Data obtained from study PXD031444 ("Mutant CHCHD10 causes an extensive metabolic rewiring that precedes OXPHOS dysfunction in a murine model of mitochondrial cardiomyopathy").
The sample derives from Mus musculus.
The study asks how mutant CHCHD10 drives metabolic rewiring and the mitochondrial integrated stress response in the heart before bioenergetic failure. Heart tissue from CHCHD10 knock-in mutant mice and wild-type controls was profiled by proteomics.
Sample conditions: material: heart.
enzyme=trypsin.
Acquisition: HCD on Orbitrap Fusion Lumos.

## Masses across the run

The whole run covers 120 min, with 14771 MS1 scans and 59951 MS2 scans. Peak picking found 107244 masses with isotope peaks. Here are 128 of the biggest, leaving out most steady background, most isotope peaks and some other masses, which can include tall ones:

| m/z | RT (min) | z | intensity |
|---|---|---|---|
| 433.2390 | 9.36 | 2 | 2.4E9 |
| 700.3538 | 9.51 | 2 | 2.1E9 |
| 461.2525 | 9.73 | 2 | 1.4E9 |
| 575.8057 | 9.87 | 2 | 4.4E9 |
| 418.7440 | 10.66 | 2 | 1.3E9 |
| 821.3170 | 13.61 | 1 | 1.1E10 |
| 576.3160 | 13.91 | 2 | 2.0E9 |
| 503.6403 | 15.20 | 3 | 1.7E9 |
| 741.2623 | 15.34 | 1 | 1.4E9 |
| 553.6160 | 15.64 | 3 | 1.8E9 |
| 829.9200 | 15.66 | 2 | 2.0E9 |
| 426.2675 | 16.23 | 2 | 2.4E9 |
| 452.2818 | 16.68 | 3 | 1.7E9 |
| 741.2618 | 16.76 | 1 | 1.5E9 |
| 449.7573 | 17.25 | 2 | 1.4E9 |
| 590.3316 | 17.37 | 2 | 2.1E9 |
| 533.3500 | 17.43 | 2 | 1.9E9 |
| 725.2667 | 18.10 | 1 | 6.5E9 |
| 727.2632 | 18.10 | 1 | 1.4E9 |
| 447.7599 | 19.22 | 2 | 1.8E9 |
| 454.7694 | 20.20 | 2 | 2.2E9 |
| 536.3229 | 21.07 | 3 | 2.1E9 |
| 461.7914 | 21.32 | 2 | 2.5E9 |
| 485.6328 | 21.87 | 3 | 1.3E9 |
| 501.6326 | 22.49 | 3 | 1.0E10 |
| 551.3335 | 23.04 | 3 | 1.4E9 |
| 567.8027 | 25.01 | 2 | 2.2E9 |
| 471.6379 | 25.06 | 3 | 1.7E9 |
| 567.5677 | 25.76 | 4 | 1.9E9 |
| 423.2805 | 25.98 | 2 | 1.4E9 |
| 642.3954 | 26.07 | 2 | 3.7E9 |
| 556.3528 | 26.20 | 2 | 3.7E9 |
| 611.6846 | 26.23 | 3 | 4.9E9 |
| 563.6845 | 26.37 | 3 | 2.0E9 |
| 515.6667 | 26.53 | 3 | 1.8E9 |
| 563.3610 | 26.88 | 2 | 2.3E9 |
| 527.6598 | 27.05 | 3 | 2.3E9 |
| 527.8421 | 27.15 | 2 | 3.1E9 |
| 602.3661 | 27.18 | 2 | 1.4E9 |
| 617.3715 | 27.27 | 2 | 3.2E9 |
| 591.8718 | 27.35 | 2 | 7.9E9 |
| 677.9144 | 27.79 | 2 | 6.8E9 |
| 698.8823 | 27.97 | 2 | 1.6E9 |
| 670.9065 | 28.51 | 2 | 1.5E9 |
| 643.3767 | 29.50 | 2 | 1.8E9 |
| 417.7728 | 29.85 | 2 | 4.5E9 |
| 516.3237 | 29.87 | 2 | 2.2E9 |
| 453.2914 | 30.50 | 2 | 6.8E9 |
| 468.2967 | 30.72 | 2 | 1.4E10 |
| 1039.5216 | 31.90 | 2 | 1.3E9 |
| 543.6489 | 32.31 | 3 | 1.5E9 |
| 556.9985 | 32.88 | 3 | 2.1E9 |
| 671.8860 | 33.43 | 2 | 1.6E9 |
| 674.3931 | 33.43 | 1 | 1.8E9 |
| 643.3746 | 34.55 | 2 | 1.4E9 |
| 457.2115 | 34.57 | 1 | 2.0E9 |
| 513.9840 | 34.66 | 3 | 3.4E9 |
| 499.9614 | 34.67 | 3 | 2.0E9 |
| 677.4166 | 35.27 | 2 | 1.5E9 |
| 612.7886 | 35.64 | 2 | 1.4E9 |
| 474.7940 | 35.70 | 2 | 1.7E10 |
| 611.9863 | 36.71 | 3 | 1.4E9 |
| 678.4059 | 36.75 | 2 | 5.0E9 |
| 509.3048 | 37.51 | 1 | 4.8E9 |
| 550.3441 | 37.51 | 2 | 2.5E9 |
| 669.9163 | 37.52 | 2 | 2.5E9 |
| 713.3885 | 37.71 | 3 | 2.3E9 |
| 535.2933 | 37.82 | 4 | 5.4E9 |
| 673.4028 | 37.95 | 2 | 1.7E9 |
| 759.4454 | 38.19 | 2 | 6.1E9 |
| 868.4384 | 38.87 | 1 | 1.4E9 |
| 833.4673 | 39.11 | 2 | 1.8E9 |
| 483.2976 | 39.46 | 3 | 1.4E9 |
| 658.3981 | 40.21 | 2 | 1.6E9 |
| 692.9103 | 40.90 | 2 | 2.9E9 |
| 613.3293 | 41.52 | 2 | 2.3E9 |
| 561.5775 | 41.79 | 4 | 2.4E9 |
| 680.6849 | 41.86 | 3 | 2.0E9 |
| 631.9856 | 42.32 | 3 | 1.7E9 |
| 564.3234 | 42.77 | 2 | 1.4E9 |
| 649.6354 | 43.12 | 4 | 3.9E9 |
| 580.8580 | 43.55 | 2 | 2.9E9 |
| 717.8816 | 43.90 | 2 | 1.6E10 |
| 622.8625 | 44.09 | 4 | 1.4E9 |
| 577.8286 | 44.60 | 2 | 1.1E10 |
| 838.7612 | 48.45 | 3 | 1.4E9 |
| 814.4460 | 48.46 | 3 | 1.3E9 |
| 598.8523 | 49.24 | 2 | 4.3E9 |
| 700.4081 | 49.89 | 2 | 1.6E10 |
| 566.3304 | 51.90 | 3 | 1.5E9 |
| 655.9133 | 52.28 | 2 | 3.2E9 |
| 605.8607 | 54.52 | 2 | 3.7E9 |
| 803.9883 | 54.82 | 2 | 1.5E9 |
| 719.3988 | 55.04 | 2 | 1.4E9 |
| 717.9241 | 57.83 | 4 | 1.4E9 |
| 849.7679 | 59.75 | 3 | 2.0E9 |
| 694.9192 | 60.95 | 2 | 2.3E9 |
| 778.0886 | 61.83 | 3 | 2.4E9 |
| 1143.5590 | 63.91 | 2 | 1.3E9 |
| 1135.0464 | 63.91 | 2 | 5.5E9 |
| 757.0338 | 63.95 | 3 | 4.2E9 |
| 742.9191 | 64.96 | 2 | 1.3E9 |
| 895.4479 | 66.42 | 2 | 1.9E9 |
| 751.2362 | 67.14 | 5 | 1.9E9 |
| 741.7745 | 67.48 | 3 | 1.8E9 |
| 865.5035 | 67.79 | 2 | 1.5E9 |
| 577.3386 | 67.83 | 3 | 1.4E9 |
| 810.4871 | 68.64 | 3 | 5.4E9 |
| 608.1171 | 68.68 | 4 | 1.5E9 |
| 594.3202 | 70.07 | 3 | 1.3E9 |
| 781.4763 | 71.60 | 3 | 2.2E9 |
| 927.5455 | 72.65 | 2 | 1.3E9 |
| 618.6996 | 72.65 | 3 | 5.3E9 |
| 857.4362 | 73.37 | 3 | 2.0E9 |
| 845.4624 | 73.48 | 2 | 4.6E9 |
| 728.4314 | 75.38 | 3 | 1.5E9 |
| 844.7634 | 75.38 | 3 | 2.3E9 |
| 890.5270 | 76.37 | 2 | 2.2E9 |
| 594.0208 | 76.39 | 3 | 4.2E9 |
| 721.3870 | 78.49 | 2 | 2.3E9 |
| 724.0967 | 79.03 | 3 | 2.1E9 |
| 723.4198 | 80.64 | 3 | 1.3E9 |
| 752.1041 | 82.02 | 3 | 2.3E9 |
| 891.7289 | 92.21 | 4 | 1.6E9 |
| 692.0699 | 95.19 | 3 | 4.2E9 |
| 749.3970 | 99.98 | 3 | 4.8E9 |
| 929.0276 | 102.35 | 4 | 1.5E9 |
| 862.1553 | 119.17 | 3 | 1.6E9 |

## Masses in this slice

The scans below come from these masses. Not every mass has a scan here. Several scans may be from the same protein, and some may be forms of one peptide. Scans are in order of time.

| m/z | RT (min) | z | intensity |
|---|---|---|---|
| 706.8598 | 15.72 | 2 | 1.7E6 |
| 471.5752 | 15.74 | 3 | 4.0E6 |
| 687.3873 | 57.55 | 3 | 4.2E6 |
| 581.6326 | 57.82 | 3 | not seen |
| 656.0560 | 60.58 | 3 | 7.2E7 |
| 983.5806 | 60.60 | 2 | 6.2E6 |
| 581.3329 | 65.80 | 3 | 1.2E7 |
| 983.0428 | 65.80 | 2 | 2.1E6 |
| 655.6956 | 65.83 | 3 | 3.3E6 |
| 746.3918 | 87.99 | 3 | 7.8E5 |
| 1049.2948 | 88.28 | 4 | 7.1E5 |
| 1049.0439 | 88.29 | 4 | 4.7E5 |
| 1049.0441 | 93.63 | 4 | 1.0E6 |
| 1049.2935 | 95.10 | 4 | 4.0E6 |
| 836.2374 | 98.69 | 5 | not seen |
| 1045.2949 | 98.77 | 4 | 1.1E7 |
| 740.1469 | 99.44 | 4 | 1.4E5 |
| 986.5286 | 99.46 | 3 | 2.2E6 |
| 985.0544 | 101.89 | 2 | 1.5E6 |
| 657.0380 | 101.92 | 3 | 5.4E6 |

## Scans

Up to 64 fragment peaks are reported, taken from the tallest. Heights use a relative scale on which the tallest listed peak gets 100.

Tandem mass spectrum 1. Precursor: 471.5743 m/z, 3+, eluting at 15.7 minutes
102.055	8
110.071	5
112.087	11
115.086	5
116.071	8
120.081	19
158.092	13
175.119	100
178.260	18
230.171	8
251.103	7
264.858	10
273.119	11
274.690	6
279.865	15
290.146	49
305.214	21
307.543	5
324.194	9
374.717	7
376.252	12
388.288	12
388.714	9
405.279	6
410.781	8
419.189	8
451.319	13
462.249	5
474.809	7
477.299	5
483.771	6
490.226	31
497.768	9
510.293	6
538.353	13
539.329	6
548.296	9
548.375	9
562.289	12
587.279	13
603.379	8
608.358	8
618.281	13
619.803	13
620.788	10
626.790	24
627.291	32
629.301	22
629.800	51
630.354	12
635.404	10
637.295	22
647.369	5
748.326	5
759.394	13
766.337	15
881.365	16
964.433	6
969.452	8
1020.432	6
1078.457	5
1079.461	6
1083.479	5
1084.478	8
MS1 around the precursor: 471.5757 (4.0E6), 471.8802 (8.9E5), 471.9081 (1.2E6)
Fragment matches: imm. E (102.055), imm. R-NH3 (112.087), imm. F (120.081), y1-NH3 (158.092), y1 (175.119), y2-NH3 (273.119), y2 (290.146), tag ion (305.214), b3++ (324.194), b1 (376.252), b4++ (388.714), y3 (419.189), b5++ (462.249), y4 (490.226), b6++ (497.768), b7++ (562.289), b8++ (619.803), b3-NH3 (630.354), y5 (637.295), y6-H2O (748.326), b4-NH3 (759.394), y6 (766.337), y7 (881.365), y8-NH3 (1020.432)
Sequence: [TMTpro]-ARDEFAEDR [99%]

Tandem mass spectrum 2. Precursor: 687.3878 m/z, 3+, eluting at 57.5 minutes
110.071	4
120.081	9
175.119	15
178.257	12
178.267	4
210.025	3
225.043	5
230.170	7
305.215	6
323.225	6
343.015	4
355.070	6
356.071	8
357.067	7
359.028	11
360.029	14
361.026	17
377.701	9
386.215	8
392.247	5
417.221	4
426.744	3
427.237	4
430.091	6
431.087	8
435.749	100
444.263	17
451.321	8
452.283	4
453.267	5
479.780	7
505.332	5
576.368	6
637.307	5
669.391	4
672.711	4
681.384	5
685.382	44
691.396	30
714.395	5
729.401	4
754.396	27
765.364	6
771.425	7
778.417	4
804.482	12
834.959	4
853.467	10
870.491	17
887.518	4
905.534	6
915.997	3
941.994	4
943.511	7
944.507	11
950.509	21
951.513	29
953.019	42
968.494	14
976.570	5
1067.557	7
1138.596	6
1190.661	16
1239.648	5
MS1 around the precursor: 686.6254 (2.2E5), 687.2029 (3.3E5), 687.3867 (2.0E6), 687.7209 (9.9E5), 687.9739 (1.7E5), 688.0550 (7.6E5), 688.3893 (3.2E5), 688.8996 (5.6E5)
Fragment matches: y1 (175.119), tag ion (305.215), y6-NH3++ (377.701), y6++ (386.215), b1 (392.247), y3 (417.221), y7-H2O++ (426.744), y7-NH3++ (427.237), y7++ (435.749), b2 (505.332), b3 (576.368), precursor-H2O+++ (681.384), y12++ (685.382), b4 (691.396), y6-NH3 (754.396), y6 (771.425), y14++ (778.417), b5 (804.482), y15++ (834.959), y7-NH3 (853.467), y7 (870.491), b6-H2O (887.518), b6 (905.534), y8-NH3 (968.494), b7 (976.570), y9-NH3 (1067.557), y10-NH3 (1138.596), b9 (1190.661), y11-NH3 (1239.648)
Sequence: [TMTpro]-SLADLTAVDVPTRQNR [99%]

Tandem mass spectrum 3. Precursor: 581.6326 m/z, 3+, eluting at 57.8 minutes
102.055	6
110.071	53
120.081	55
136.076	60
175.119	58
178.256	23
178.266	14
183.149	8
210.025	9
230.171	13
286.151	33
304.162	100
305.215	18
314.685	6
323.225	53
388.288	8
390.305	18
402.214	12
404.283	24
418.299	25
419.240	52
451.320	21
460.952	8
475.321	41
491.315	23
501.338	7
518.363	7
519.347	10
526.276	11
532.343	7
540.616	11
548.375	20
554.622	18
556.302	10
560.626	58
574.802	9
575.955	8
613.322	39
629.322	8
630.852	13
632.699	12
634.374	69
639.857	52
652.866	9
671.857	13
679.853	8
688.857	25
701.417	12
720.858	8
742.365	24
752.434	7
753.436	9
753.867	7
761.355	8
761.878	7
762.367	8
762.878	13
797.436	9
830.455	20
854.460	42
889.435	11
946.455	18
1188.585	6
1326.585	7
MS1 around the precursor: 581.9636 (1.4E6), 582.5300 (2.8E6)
Fragment matches: imm. E (102.055), imm. H (110.071), imm. F (120.081), imm. Y (136.076), y1 (175.119), tag ion (305.215), a1 (390.305), y3-NH3 (402.214), b1 (418.299), y3 (419.240), b2-H2O (501.338), b2 (519.347), y4 (556.302), precursor-NH3+++ (575.955), y5 (613.322), b3 (634.374), y6 (742.365), b4 (797.436), b5 (854.460), y7 (889.435), y8 (946.455)
Sequence: [TMTpro]-LTDYGFEGHPFR [99%]

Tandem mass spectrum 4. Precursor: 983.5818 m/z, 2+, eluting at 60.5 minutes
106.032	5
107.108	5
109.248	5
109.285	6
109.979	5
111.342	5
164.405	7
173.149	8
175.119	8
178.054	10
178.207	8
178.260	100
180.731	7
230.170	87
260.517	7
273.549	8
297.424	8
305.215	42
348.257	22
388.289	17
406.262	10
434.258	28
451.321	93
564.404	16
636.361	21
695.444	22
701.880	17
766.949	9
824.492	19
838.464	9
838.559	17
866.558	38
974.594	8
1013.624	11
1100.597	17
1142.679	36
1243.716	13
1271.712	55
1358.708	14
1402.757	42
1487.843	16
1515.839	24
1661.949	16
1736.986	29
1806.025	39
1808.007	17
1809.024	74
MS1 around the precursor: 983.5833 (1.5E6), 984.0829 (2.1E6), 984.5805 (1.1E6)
Fragment matches: tag ion (305.215), a1 (406.262), b1 (434.258), y1 (451.321), y2 (564.404), b5++ (636.361), y3 (695.444), b6++ (701.880), y7++ (766.949), y4 (824.492), internal-K[TMTpro]FEE (838.464), a2 (838.559), b2 (866.558), b3 (1013.624), y6 (1100.597), b4 (1142.679), a5 (1243.716), b5 (1271.712), b6 (1402.757), a7 (1487.843), b7 (1515.839)
Sequence: [TMTpro]-EK[TMTpro]FEEMIK[TMTpro] [99%]

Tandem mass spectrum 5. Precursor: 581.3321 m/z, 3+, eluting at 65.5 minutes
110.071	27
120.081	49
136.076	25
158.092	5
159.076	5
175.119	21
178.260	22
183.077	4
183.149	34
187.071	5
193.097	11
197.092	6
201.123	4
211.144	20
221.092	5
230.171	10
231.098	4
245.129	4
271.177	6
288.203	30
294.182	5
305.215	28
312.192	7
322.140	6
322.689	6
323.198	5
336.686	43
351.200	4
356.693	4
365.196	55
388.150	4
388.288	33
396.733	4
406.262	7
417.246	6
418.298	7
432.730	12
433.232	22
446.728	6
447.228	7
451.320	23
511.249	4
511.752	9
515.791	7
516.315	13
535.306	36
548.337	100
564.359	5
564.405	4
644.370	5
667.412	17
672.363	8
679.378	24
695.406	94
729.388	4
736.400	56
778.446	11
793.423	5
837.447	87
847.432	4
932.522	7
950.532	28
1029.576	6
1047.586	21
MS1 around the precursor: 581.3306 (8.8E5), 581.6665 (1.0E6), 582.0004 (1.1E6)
Fragment matches: imm. F (120.081), imm. Y (136.076), y1-NH3 (158.092), internal-TG (159.076), y1 (175.119), internal-PL-CO (183.149), internal-GY-CO (193.097), internal-PL (211.144), internal-GY (221.092), internal-FP (245.129), y2-NH3 (271.177), y2 (288.203), internal-PLT-H2O (294.182), tag ion (305.215), internal-PLT (312.192), internal-TGY (322.140), b4++ (396.733), y3 (417.246), y4 (516.315), b2 (548.337), a3 (667.412), y5 (679.378), b3 (695.406), y6 (736.400), y7 (837.447), y8-H2O (932.522), y8 (950.532), y9-H2O (1029.576), y9 (1047.586)
Sequence: K[TMTpro]DFPLTGYVELR [85%] or [TMTpro]-KDFPLTGYVELR [15%]
These differ only in where the modification sits.

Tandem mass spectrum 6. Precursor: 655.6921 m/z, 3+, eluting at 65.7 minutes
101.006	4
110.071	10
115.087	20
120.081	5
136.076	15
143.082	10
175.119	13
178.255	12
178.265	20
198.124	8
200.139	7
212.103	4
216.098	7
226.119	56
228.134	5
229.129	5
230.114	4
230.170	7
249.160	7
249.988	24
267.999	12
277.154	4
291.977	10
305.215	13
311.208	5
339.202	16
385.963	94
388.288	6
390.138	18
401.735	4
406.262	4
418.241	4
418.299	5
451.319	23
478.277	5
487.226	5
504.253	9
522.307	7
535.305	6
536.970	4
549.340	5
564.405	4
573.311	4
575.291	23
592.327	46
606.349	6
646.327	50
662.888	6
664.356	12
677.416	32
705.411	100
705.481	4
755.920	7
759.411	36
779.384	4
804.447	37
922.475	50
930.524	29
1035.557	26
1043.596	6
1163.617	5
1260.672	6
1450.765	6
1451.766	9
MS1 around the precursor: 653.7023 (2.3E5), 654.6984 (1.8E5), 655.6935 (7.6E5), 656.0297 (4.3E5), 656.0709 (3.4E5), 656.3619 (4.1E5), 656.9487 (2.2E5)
Fragment matches: internal-AA-CO (115.087), imm. Y (136.076), internal-AA (143.082), y1 (175.119), internal-PQ-CO (198.124), internal-SGA (216.098), internal-PQ (226.119), y2-NH3 (229.129), internal-IY-CO (249.160), internal-IY (277.154), tag ion (305.215), internal-IPQ (339.202), b1 (406.262), y5-NH3 (487.226), y5 (504.253), b2 (535.305), y11-H2O++ (573.311), y6 (575.291), b3 (592.327), y7 (646.327), a4 (677.416), b4 (705.411), y8 (759.411), y9 (922.475), b6 (930.524), y10 (1035.557), y11 (1163.617), y12 (1260.672)
Sequence: [TMTpro]-TEGIPQIYLAANSGAR [90%]

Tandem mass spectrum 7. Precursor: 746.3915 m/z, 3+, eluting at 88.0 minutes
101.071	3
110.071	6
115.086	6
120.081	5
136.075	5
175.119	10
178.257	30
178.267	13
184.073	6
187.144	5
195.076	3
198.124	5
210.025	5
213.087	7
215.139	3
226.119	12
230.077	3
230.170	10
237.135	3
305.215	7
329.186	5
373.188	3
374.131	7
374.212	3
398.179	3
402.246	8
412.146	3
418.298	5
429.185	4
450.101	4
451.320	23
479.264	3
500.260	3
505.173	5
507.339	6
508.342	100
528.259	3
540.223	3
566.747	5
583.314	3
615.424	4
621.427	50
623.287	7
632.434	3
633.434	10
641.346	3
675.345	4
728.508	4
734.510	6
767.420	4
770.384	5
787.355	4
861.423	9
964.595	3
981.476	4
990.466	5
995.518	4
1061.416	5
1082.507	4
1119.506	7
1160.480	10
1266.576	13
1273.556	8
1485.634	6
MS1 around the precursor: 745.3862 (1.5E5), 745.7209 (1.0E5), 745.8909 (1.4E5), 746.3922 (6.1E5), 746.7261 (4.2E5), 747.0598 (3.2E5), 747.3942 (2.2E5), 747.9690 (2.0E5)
Fragment matches: imm. Q (101.071), imm. H (110.071), imm. Y (136.075), internal-TL-CO (187.144), internal-TL (215.139), internal-ND (230.077), internal-HV (237.135), tag ion (305.215), b4 (374.131), y1 (451.320), internal-HVIE (479.264), b5 (505.173), y2 (508.342), internal-YQHV (528.259), y3 (621.427), y4 (734.510), y6 (964.595), b9 (1061.416), b10 (1160.480), b11 (1273.556), b13-H2O (1485.634)
Sequence: GSNDMQYQHVIETLIGK[TMTpro] [99%]

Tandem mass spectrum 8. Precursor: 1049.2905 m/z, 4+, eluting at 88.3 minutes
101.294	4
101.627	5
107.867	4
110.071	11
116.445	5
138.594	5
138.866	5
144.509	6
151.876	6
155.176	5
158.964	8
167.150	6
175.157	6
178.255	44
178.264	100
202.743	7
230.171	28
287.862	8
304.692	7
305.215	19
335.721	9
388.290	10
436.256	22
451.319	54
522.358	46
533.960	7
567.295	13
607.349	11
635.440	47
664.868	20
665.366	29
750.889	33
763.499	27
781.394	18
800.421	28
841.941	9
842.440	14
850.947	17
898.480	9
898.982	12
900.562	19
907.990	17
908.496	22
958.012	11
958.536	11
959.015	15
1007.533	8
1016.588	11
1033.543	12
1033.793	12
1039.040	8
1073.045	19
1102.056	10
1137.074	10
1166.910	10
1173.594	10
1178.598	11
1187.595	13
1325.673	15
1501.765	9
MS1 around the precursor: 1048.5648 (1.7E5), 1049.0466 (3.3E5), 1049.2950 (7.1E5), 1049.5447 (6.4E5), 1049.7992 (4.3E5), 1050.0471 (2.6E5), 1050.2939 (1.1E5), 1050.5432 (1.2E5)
Fragment matches: imm. H (110.071), tag ion (305.215), b1 (436.256), y1 (451.319), y2 (522.358), b2 (567.295), b5++ (607.349), y3 (635.440), b6++ (664.868), b6++ M+1 (665.366), b8++ (750.889), y4 (763.499), b4 (781.394), b9++ (800.421), b10-H2O++ (841.941), b10-NH3++ (842.440), b10++ (850.947), b11-H2O++ (898.480), b11-NH3++ (898.982), y5 (900.562), b12++ (958.012), b14++ (1073.045), b16++ (1137.074), b17-H2O++ (1178.598), b17++ (1187.595)
Sequence: [TMTpro]-MMVDK[TMTpro]DGDVTITN[Deamidated]DGATILSMM[Oxidation]DVDHQIAK[TMTpro] [50%] or [TMTpro]-MMVDK[TMTpro]DGDVTITN[Deamidated]DGATILSM[Oxidation]MDVDHQIAK[TMTpro] [45%]
These differ only in where the modification sits.

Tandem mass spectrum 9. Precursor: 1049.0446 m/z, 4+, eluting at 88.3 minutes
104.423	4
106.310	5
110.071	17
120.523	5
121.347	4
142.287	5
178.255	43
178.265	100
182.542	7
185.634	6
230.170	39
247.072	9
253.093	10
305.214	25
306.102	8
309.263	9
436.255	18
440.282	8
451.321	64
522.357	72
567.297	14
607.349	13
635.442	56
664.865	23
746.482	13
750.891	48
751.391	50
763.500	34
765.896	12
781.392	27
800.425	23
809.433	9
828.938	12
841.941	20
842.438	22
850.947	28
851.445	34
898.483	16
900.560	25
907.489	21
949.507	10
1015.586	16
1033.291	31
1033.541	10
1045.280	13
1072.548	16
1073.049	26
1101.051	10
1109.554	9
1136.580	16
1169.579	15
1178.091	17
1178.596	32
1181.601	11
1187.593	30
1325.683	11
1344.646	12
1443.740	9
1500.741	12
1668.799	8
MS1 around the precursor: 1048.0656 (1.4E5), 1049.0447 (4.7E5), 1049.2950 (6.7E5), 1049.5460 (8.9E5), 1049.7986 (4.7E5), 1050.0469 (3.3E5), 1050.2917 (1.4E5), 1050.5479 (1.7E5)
Fragment matches: imm. H (110.071), internal-DH (253.093), tag ion (305.214), b1 (436.255), y1 (451.321), y2 (522.357), b2 (567.297), b5++ (607.349), y3 (635.442), b6++ (664.865), b8++ (750.891), b8++ M+1 (751.391), y4 (763.500), b4 (781.392), b9++ (800.425), b10-H2O++ (841.941), b10-NH3++ (842.438), b10++ (850.947), b10++ M+1 (851.445), b11-H2O++ (898.483), y5 (900.560), b11++ (907.489), b12-NH3++ (949.507), y6 (1015.586), b14++ (1072.548), b14++ M+1 (1073.049), b15++ (1101.051), b16++ (1136.580), b17-H2O++ (1178.091), b17-NH3++ (1178.596), y19-H2O++ (1181.601)
Sequence: [TMTpro]-MMVDK[TMTpro]DGDVTITNDGATILSMM[Oxidation]DVDHQIAK[TMTpro] [55%] or [TMTpro]-MMVDK[TMTpro]DGDVTITNDGATILSM[Oxidation]MDVDHQIAK[TMTpro] [45%]
These differ only in where the modification sits.

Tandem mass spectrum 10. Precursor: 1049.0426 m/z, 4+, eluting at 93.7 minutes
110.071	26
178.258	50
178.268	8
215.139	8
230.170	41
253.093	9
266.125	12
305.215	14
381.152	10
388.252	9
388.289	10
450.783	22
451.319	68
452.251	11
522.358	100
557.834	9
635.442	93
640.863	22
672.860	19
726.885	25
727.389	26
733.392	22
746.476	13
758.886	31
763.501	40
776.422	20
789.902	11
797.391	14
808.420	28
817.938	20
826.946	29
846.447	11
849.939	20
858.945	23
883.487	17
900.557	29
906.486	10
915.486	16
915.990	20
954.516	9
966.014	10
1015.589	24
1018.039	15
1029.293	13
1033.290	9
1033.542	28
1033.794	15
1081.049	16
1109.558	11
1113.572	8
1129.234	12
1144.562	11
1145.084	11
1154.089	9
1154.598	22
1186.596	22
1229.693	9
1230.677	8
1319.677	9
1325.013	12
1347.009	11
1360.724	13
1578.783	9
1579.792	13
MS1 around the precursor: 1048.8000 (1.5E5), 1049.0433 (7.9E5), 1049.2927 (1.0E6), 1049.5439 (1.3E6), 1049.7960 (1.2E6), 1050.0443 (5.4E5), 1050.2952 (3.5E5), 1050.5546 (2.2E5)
Fragment matches: imm. H (110.071), internal-TI (215.139), internal-DH (253.093), internal-HQ (266.125), tag ion (305.215), internal-DHQ (381.152), y5++ (450.783), y1 (451.319), b1 (452.251), y2 (522.358), y7++ (557.834), y3 (635.442), b6++ (672.860), b4-CH4SO (733.392), y4-NH3 (746.476), b8++ (758.886), y4 (763.501), y11++ (789.902), b4 (797.391), b9++ (808.420), y12++ (846.447), b10-H2O++ (849.939), b10++ (858.945), y5 (900.557), b11-H2O++ (906.486), b11++ (915.486), b11++ M+1 (915.990), b12++ (966.014), y6 (1015.589), b16++ (1144.562), b17-NH3++ (1186.596), b5 (1229.693), y9 (1360.724), y11 (1578.783), y11 M+1 (1579.792)
Sequence: [TMTpro]-M[Oxidation]MVDK[TMTpro]DGDVTITNDGATILSMMDVDHQIAK[TMTpro] [95%]

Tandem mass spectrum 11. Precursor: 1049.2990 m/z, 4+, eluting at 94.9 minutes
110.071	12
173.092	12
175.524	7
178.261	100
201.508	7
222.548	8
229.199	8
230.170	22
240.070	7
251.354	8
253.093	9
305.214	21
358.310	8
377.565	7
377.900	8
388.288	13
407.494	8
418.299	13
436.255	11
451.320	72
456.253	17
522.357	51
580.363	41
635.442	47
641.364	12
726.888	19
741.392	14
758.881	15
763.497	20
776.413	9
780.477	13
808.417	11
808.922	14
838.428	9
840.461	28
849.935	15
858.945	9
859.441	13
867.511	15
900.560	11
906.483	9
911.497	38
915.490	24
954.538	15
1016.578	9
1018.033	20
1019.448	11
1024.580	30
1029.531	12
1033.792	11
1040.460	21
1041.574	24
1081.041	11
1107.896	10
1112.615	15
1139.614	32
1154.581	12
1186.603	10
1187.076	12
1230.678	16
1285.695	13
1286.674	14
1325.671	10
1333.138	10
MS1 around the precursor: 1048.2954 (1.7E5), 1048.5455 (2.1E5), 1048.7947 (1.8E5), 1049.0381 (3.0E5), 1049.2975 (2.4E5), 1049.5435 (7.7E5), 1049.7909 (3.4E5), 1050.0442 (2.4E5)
Fragment matches: imm. H (110.071), tag ion (305.214), b1 (436.255), y1 (451.320), y2 (522.357), y3 (635.442), b8++ (758.881), y4 (763.497), b9++ (808.417), b9++ M+1 (808.922), b10-H2O++ (849.935), b10++ (858.945), b10++ M+1 (859.441), y5 (900.560), b11-H2O++ (906.483), b11++ (915.490)
Sequence: [TMTpro]-MM[Oxidation]VDK[TMTpro]DGDVTITNDGATILSMMDVDHQIAK[TMTpro] with an M+1 precursor [65%] or [TMTpro]-MM[Oxidation]VDK[TMTpro]DGDVTITN[Deamidated]DGATILSMMDVDHQIAK[TMTpro] [15%] or [TMTpro]-M[Oxidation]MVDK[TMTpro]DGDVTITNDGATILSMMDVDHQIAK[TMTpro] with an M+1 precursor [10%]

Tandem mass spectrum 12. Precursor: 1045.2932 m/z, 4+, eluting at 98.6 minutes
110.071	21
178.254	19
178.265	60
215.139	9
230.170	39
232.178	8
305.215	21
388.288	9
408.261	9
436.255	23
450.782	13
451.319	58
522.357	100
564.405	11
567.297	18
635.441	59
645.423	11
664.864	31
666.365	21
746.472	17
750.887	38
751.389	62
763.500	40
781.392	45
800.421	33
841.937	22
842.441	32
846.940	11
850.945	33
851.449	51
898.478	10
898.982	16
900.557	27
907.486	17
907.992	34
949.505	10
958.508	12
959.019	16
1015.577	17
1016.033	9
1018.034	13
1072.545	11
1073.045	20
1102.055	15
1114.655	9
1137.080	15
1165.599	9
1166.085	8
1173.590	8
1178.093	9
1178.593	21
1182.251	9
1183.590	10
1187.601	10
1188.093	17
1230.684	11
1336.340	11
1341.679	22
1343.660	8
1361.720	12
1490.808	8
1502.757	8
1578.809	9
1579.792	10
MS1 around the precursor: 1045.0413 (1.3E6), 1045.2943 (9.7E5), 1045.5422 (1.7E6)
Fragment matches: imm. H (110.071), internal-TI (215.139), tag ion (305.215), a1 (408.261), b1 (436.255), y5++ (450.782), y1 (451.319), y2 (522.357), b2 (567.297), y3 (635.441), b6++ (664.864), b3 (666.365), y4-NH3 (746.472), b8++ (750.887), b8++ M+1 (751.389), y4 (763.500), b4 (781.392), b9++ (800.421), b10-H2O++ (841.937), b10-H2O++ M+1 (842.441), b10++ (850.945), b10++ M+1 (851.449), b11-H2O++ (898.478), b11-NH3++ (898.982), y5 (900.557), b11++ (907.486), b11++ M+1 (907.992), b12-NH3++ (949.505), y6 (1015.577), b14++ (1072.545), b14++ M+1 (1073.045), y7 (1114.655), y19-H2O++ (1173.590), b17-H2O++ (1178.093), b17-NH3++ (1178.593)
Sequence: [TMTpro]-MMVDK[TMTpro]DGDVTITNDGATILSMMDVDHQIAK[TMTpro] with an M+1 precursor [30%] or [TMTpro]-MMVDK[TMTpro]DGDVTITN[Deamidated]DGATILSMMDVDHQIAK[TMTpro] [15%]
A deamidated peptide is hard to tell from a heavier isotope of the unmodified one.

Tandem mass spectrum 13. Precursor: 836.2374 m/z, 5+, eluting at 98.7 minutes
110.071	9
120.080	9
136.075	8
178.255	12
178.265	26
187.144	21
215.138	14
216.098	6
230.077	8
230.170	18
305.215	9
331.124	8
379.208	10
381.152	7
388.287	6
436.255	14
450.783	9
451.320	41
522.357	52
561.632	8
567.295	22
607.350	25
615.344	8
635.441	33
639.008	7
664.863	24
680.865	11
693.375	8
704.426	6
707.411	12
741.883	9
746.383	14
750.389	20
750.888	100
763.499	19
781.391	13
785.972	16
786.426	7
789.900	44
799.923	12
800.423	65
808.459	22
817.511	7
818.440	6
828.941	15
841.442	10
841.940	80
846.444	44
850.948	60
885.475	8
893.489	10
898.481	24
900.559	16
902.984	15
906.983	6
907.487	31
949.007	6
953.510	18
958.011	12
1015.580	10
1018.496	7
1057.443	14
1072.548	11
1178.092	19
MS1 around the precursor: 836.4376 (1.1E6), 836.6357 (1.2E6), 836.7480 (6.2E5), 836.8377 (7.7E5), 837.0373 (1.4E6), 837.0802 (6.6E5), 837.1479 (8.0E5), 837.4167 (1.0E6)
Against scan 10, this peptide measures about 15.99 Da lighter. The peaks in common include scan 10's y2, y3, y4, y5, y5++, y6, y11++ and y12++. Moved by the same mass, divided by the ion's charge: scan 10's b1 to 436.255, b4 to 781.391, b6++ to 664.863, b8++ to 750.888, b9++ to 800.423.
Fragment matches: imm. H (110.071), internal-TI-CO (187.144), internal-TI (215.138), internal-TN (216.098), internal-ND (230.077), tag ion (305.215), internal-TND (331.124), internal-HQI (379.208), internal-DHQ (381.152), b1 (436.255), y5++ (450.783), y1 (451.320), y2 (522.357), b2 (567.295), b5++ (607.350), y8++ (615.344), y3 (635.441), b6++ (664.863), y9++ (680.865), b7++ (693.375), b8-H2O++ (741.883), y10++ (746.383), b8++ (750.888), y4 (763.499), b4 (781.391), y11++ (789.900), b9++ (800.423), b10-H2O++ (841.940), y12++ (846.444), b10++ (850.948), b11-H2O++ (898.481), y5 (900.559), y13++ (902.984), b11++ (907.487), b12-H2O++ (949.007), y14++ (953.510), b12++ (958.011), y6 (1015.580), b14++ (1072.548), b17-H2O++ (1178.092)
Sequence: [TMTpro]-MMVDK[TMTpro]DGDVTITNDGATILSMMDVDHQIAK[TMTpro] [99%]

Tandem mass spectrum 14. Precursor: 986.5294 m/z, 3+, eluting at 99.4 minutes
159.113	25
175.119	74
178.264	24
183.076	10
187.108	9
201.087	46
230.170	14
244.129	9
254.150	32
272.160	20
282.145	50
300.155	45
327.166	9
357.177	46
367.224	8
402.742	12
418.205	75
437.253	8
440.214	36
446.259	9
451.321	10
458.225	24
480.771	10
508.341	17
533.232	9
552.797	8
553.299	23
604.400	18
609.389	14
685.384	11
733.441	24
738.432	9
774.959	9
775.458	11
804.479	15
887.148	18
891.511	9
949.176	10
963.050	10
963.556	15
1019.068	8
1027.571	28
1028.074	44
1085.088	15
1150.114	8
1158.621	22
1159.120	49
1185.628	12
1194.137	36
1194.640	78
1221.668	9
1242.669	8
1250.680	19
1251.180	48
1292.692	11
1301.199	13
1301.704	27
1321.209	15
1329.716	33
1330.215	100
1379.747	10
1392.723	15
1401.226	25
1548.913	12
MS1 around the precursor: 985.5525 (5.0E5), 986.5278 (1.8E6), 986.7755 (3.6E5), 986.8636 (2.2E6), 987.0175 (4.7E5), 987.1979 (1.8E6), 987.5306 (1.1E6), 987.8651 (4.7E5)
Fragment matches: internal-SV-CO (159.113), y1 (175.119), b2-H2O (183.076), internal-SV (187.108), b2 (201.087), internal-SVG (244.129), a3 (272.160), b3-H2O (282.145), b3 (300.155), b4 (357.177), y3 (418.205), b5-H2O (440.214), b5 (458.225), y4 (533.232), b6-H2O (553.299), y10++ (774.959), y10++ M+1 (775.458), y13++ (963.050), y13++ M+1 (963.556), y14++ (1027.571), y14++ M+1 (1028.074), y15++ (1085.088), y16-NH3++ (1150.114), y16++ (1158.621), y16++ M+1 (1159.120), y17-NH3++ (1185.628), y17++ (1194.137), y17++ M+1 (1194.640), y18++ (1250.680), y18++ M+1 (1251.180), y19-NH3++ (1292.692), y19++ (1301.199), y19++ M+1 (1301.704), y20-NH3++ (1321.209), y20++ (1329.716), y20++ M+1 (1330.215), y10 (1548.913)
Sequence: [Acetyl]-ASVGTLAFDEYGRPFLIIK[TMTpro]DQDR [99%]

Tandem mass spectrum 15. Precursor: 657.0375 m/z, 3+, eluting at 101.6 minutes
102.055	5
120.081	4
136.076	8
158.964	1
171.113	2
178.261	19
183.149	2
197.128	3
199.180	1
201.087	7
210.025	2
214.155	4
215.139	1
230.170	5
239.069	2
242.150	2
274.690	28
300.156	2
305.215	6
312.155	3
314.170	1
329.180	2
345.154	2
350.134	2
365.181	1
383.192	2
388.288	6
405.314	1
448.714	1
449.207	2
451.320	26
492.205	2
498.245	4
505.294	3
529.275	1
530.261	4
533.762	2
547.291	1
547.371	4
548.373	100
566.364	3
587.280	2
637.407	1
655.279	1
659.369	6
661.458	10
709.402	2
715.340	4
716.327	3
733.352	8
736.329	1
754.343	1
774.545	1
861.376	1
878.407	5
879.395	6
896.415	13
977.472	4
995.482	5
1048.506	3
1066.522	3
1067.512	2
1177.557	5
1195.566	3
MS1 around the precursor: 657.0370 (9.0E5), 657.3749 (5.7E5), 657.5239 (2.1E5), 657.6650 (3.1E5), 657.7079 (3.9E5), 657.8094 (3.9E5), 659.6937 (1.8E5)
Fragment matches: imm. E (102.055), imm. F (120.081), imm. Y (136.076), internal-VA (171.113), internal-AE (201.087), a2 (214.155), b2 (242.150), y2++ (274.690), internal-VAE (300.156), tag ion (305.215), b3-NH3 (312.155), internal-AEI (314.170), b3 (329.180), internal-GEY (350.134), b4-NH3 (383.192), internal-GEYV (449.207), y1 (451.320), b5-H2O (529.275), b5-NH3 (530.261), b5 (547.291), y2 (548.373), b6-NH3 (587.280), y3 (661.458), b7-H2O (715.340), b7-NH3 (716.327), b7 (733.352), y4 (774.545), b8-H2O (878.407), b8-NH3 (879.395), b8 (896.415), b9-H2O (977.472), b9 (995.482), b10-H2O (1048.506), b10 (1066.522), b11-H2O (1177.557), b11 (1195.566)
Sequence: QLSAFGEYVAEILPK[TMTpro] [99%]

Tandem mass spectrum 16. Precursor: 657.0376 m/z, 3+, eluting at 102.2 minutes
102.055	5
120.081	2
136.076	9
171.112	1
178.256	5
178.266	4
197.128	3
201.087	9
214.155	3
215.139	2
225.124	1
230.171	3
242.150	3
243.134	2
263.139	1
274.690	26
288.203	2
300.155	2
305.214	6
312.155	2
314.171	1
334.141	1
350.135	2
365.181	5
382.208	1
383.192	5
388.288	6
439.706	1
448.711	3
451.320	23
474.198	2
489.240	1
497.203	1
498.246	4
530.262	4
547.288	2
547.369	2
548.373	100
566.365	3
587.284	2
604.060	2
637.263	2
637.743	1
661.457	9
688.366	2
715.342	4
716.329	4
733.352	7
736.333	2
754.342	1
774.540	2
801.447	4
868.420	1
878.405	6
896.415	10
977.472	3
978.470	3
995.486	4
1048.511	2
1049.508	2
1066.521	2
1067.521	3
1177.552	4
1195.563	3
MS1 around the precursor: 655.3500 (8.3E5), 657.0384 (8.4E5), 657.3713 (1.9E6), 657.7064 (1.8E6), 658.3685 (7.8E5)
Same precursor as scan 15. The peaks in common include that scan's b9, b10, b11, y1, y2, y2++, y3 and y4.
Fragment matches: imm. E (102.055), imm. F (120.081), imm. Y (136.076), internal-VA (171.112), internal-AE (201.087), a2 (214.155), internal-EI-CO (215.139), b2-NH3 (225.124), b2 (242.150), internal-EI (243.134), internal-YV (263.139), y2++ (274.690), internal-VAE (300.155), tag ion (305.214), b3-NH3 (312.155), internal-AEI (314.171), internal-FGE (334.141), internal-GEY (350.135), b4-H2O (382.208), b4-NH3 (383.192), y1 (451.320), internal-FGEY (497.203), b5-NH3 (530.262), b5 (547.288), y2 (548.373), b6-NH3 (587.284), y3 (661.457), b7-H2O (715.342), b7-NH3 (716.329), b7 (733.352), y4 (774.540), a8 (868.420), b8-H2O (878.405), b8 (896.415), b9-H2O (977.472), b9-H2O M+1 (978.470), b9 (995.486), b10-H2O (1048.511), b10-H2O M+1 (1049.508), b10 (1066.521), b10 M+1 (1067.521), b11-H2O (1177.552), b11 (1195.563)
Sequence: QLSAFGEYVAEILPK[TMTpro] [99%]

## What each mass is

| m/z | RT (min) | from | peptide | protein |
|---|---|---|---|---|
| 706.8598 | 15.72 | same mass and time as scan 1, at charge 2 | [TMTpro]-ARDEFAEDR | Acacb |
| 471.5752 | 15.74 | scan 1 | [TMTpro]-ARDEFAEDR | Acacb |
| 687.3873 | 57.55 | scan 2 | [TMTpro]-SLADLTAVDVPTRQNR | Ndufs3 |
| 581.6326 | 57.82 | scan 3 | [TMTpro]-LTDYGFEGHPFR | Ndufs3 |
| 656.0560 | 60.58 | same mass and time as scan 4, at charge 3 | [TMTpro]-EK[TMTpro]FEEMIK[TMTpro] | Cct5 |
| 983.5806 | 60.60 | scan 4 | [TMTpro]-EK[TMTpro]FEEMIK[TMTpro] | Cct5 |
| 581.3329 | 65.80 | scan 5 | K[TMTpro]DFPLTGYVELR (site uncertain) | Ndufs3 |
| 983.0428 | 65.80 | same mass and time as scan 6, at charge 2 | [TMTpro]-TEGIPQIYLAANSGAR | Acacb |
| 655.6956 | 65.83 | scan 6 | [TMTpro]-TEGIPQIYLAANSGAR | Acacb |
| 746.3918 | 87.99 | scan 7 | GSNDMQYQHVIETLIGK[TMTpro] | Cct5 |
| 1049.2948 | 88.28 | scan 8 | [TMTpro]-MMVDK[TMTpro]DGDVTITN[Deamidated]DGATILSMM[Oxidation]DVDHQIAK[TMTpro] (site uncertain) | Cct5 |
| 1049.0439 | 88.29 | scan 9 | [TMTpro]-MMVDK[TMTpro]DGDVTITNDGATILSMM[Oxidation]DVDHQIAK[TMTpro] (site uncertain) | Cct5 |
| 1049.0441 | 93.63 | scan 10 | [TMTpro]-M[Oxidation]MVDK[TMTpro]DGDVTITNDGATILSMMDVDHQIAK[TMTpro] | Cct5 |
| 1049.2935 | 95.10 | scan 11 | [TMTpro]-MM[Oxidation]VDK[TMTpro]DGDVTITNDGATILSMMDVDHQIAK[TMTpro] with an M+1 precursor (modification uncertain) | Cct5 |
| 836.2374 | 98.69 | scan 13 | [TMTpro]-MMVDK[TMTpro]DGDVTITNDGATILSMMDVDHQIAK[TMTpro] | Cct5 |
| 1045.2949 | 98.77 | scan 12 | [TMTpro]-MMVDK[TMTpro]DGDVTITNDGATILSMMDVDHQIAK[TMTpro] with an M+1 precursor (only a guess) | Cct5, if the peptide is right |
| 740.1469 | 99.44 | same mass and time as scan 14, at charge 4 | [Acetyl]-ASVGTLAFDEYGRPFLIIK[TMTpro]DQDR | Cct5 |
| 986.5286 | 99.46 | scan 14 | [Acetyl]-ASVGTLAFDEYGRPFLIIK[TMTpro]DQDR | Cct5 |
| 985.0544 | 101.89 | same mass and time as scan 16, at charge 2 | QLSAFGEYVAEILPK[TMTpro] | Ndufs3 |
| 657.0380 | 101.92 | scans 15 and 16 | QLSAFGEYVAEILPK[TMTpro] | Ndufs3 |

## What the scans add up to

- Scans 1 and 6: 2 peptides of Acetyl-CoA carboxylase 2 (Acacb, E9Q4Z2). These scans cover residues 1469-1477 and 1809-1824 of its 2448 residues.
- Scans 2, 3, 5, 15 and 16: 4 peptides of NADH dehydrogenase [ubiquinone] iron-sulfur protein 3, mitochondrial (Ndufs3, Q9DCT2). These scans cover residues 56-70, 109-124 and 187-210 of its 263 residues.
- Scans 4, 7, 8, 9, 10, 11, 13 and 14: 4 peptides of T-complex protein 1 subunit epsilon (Cct5, P80316). These scans cover residues 2-24, 60-89, 283-290 and 497-513 of its 541 residues. Scan 12 may belong here too.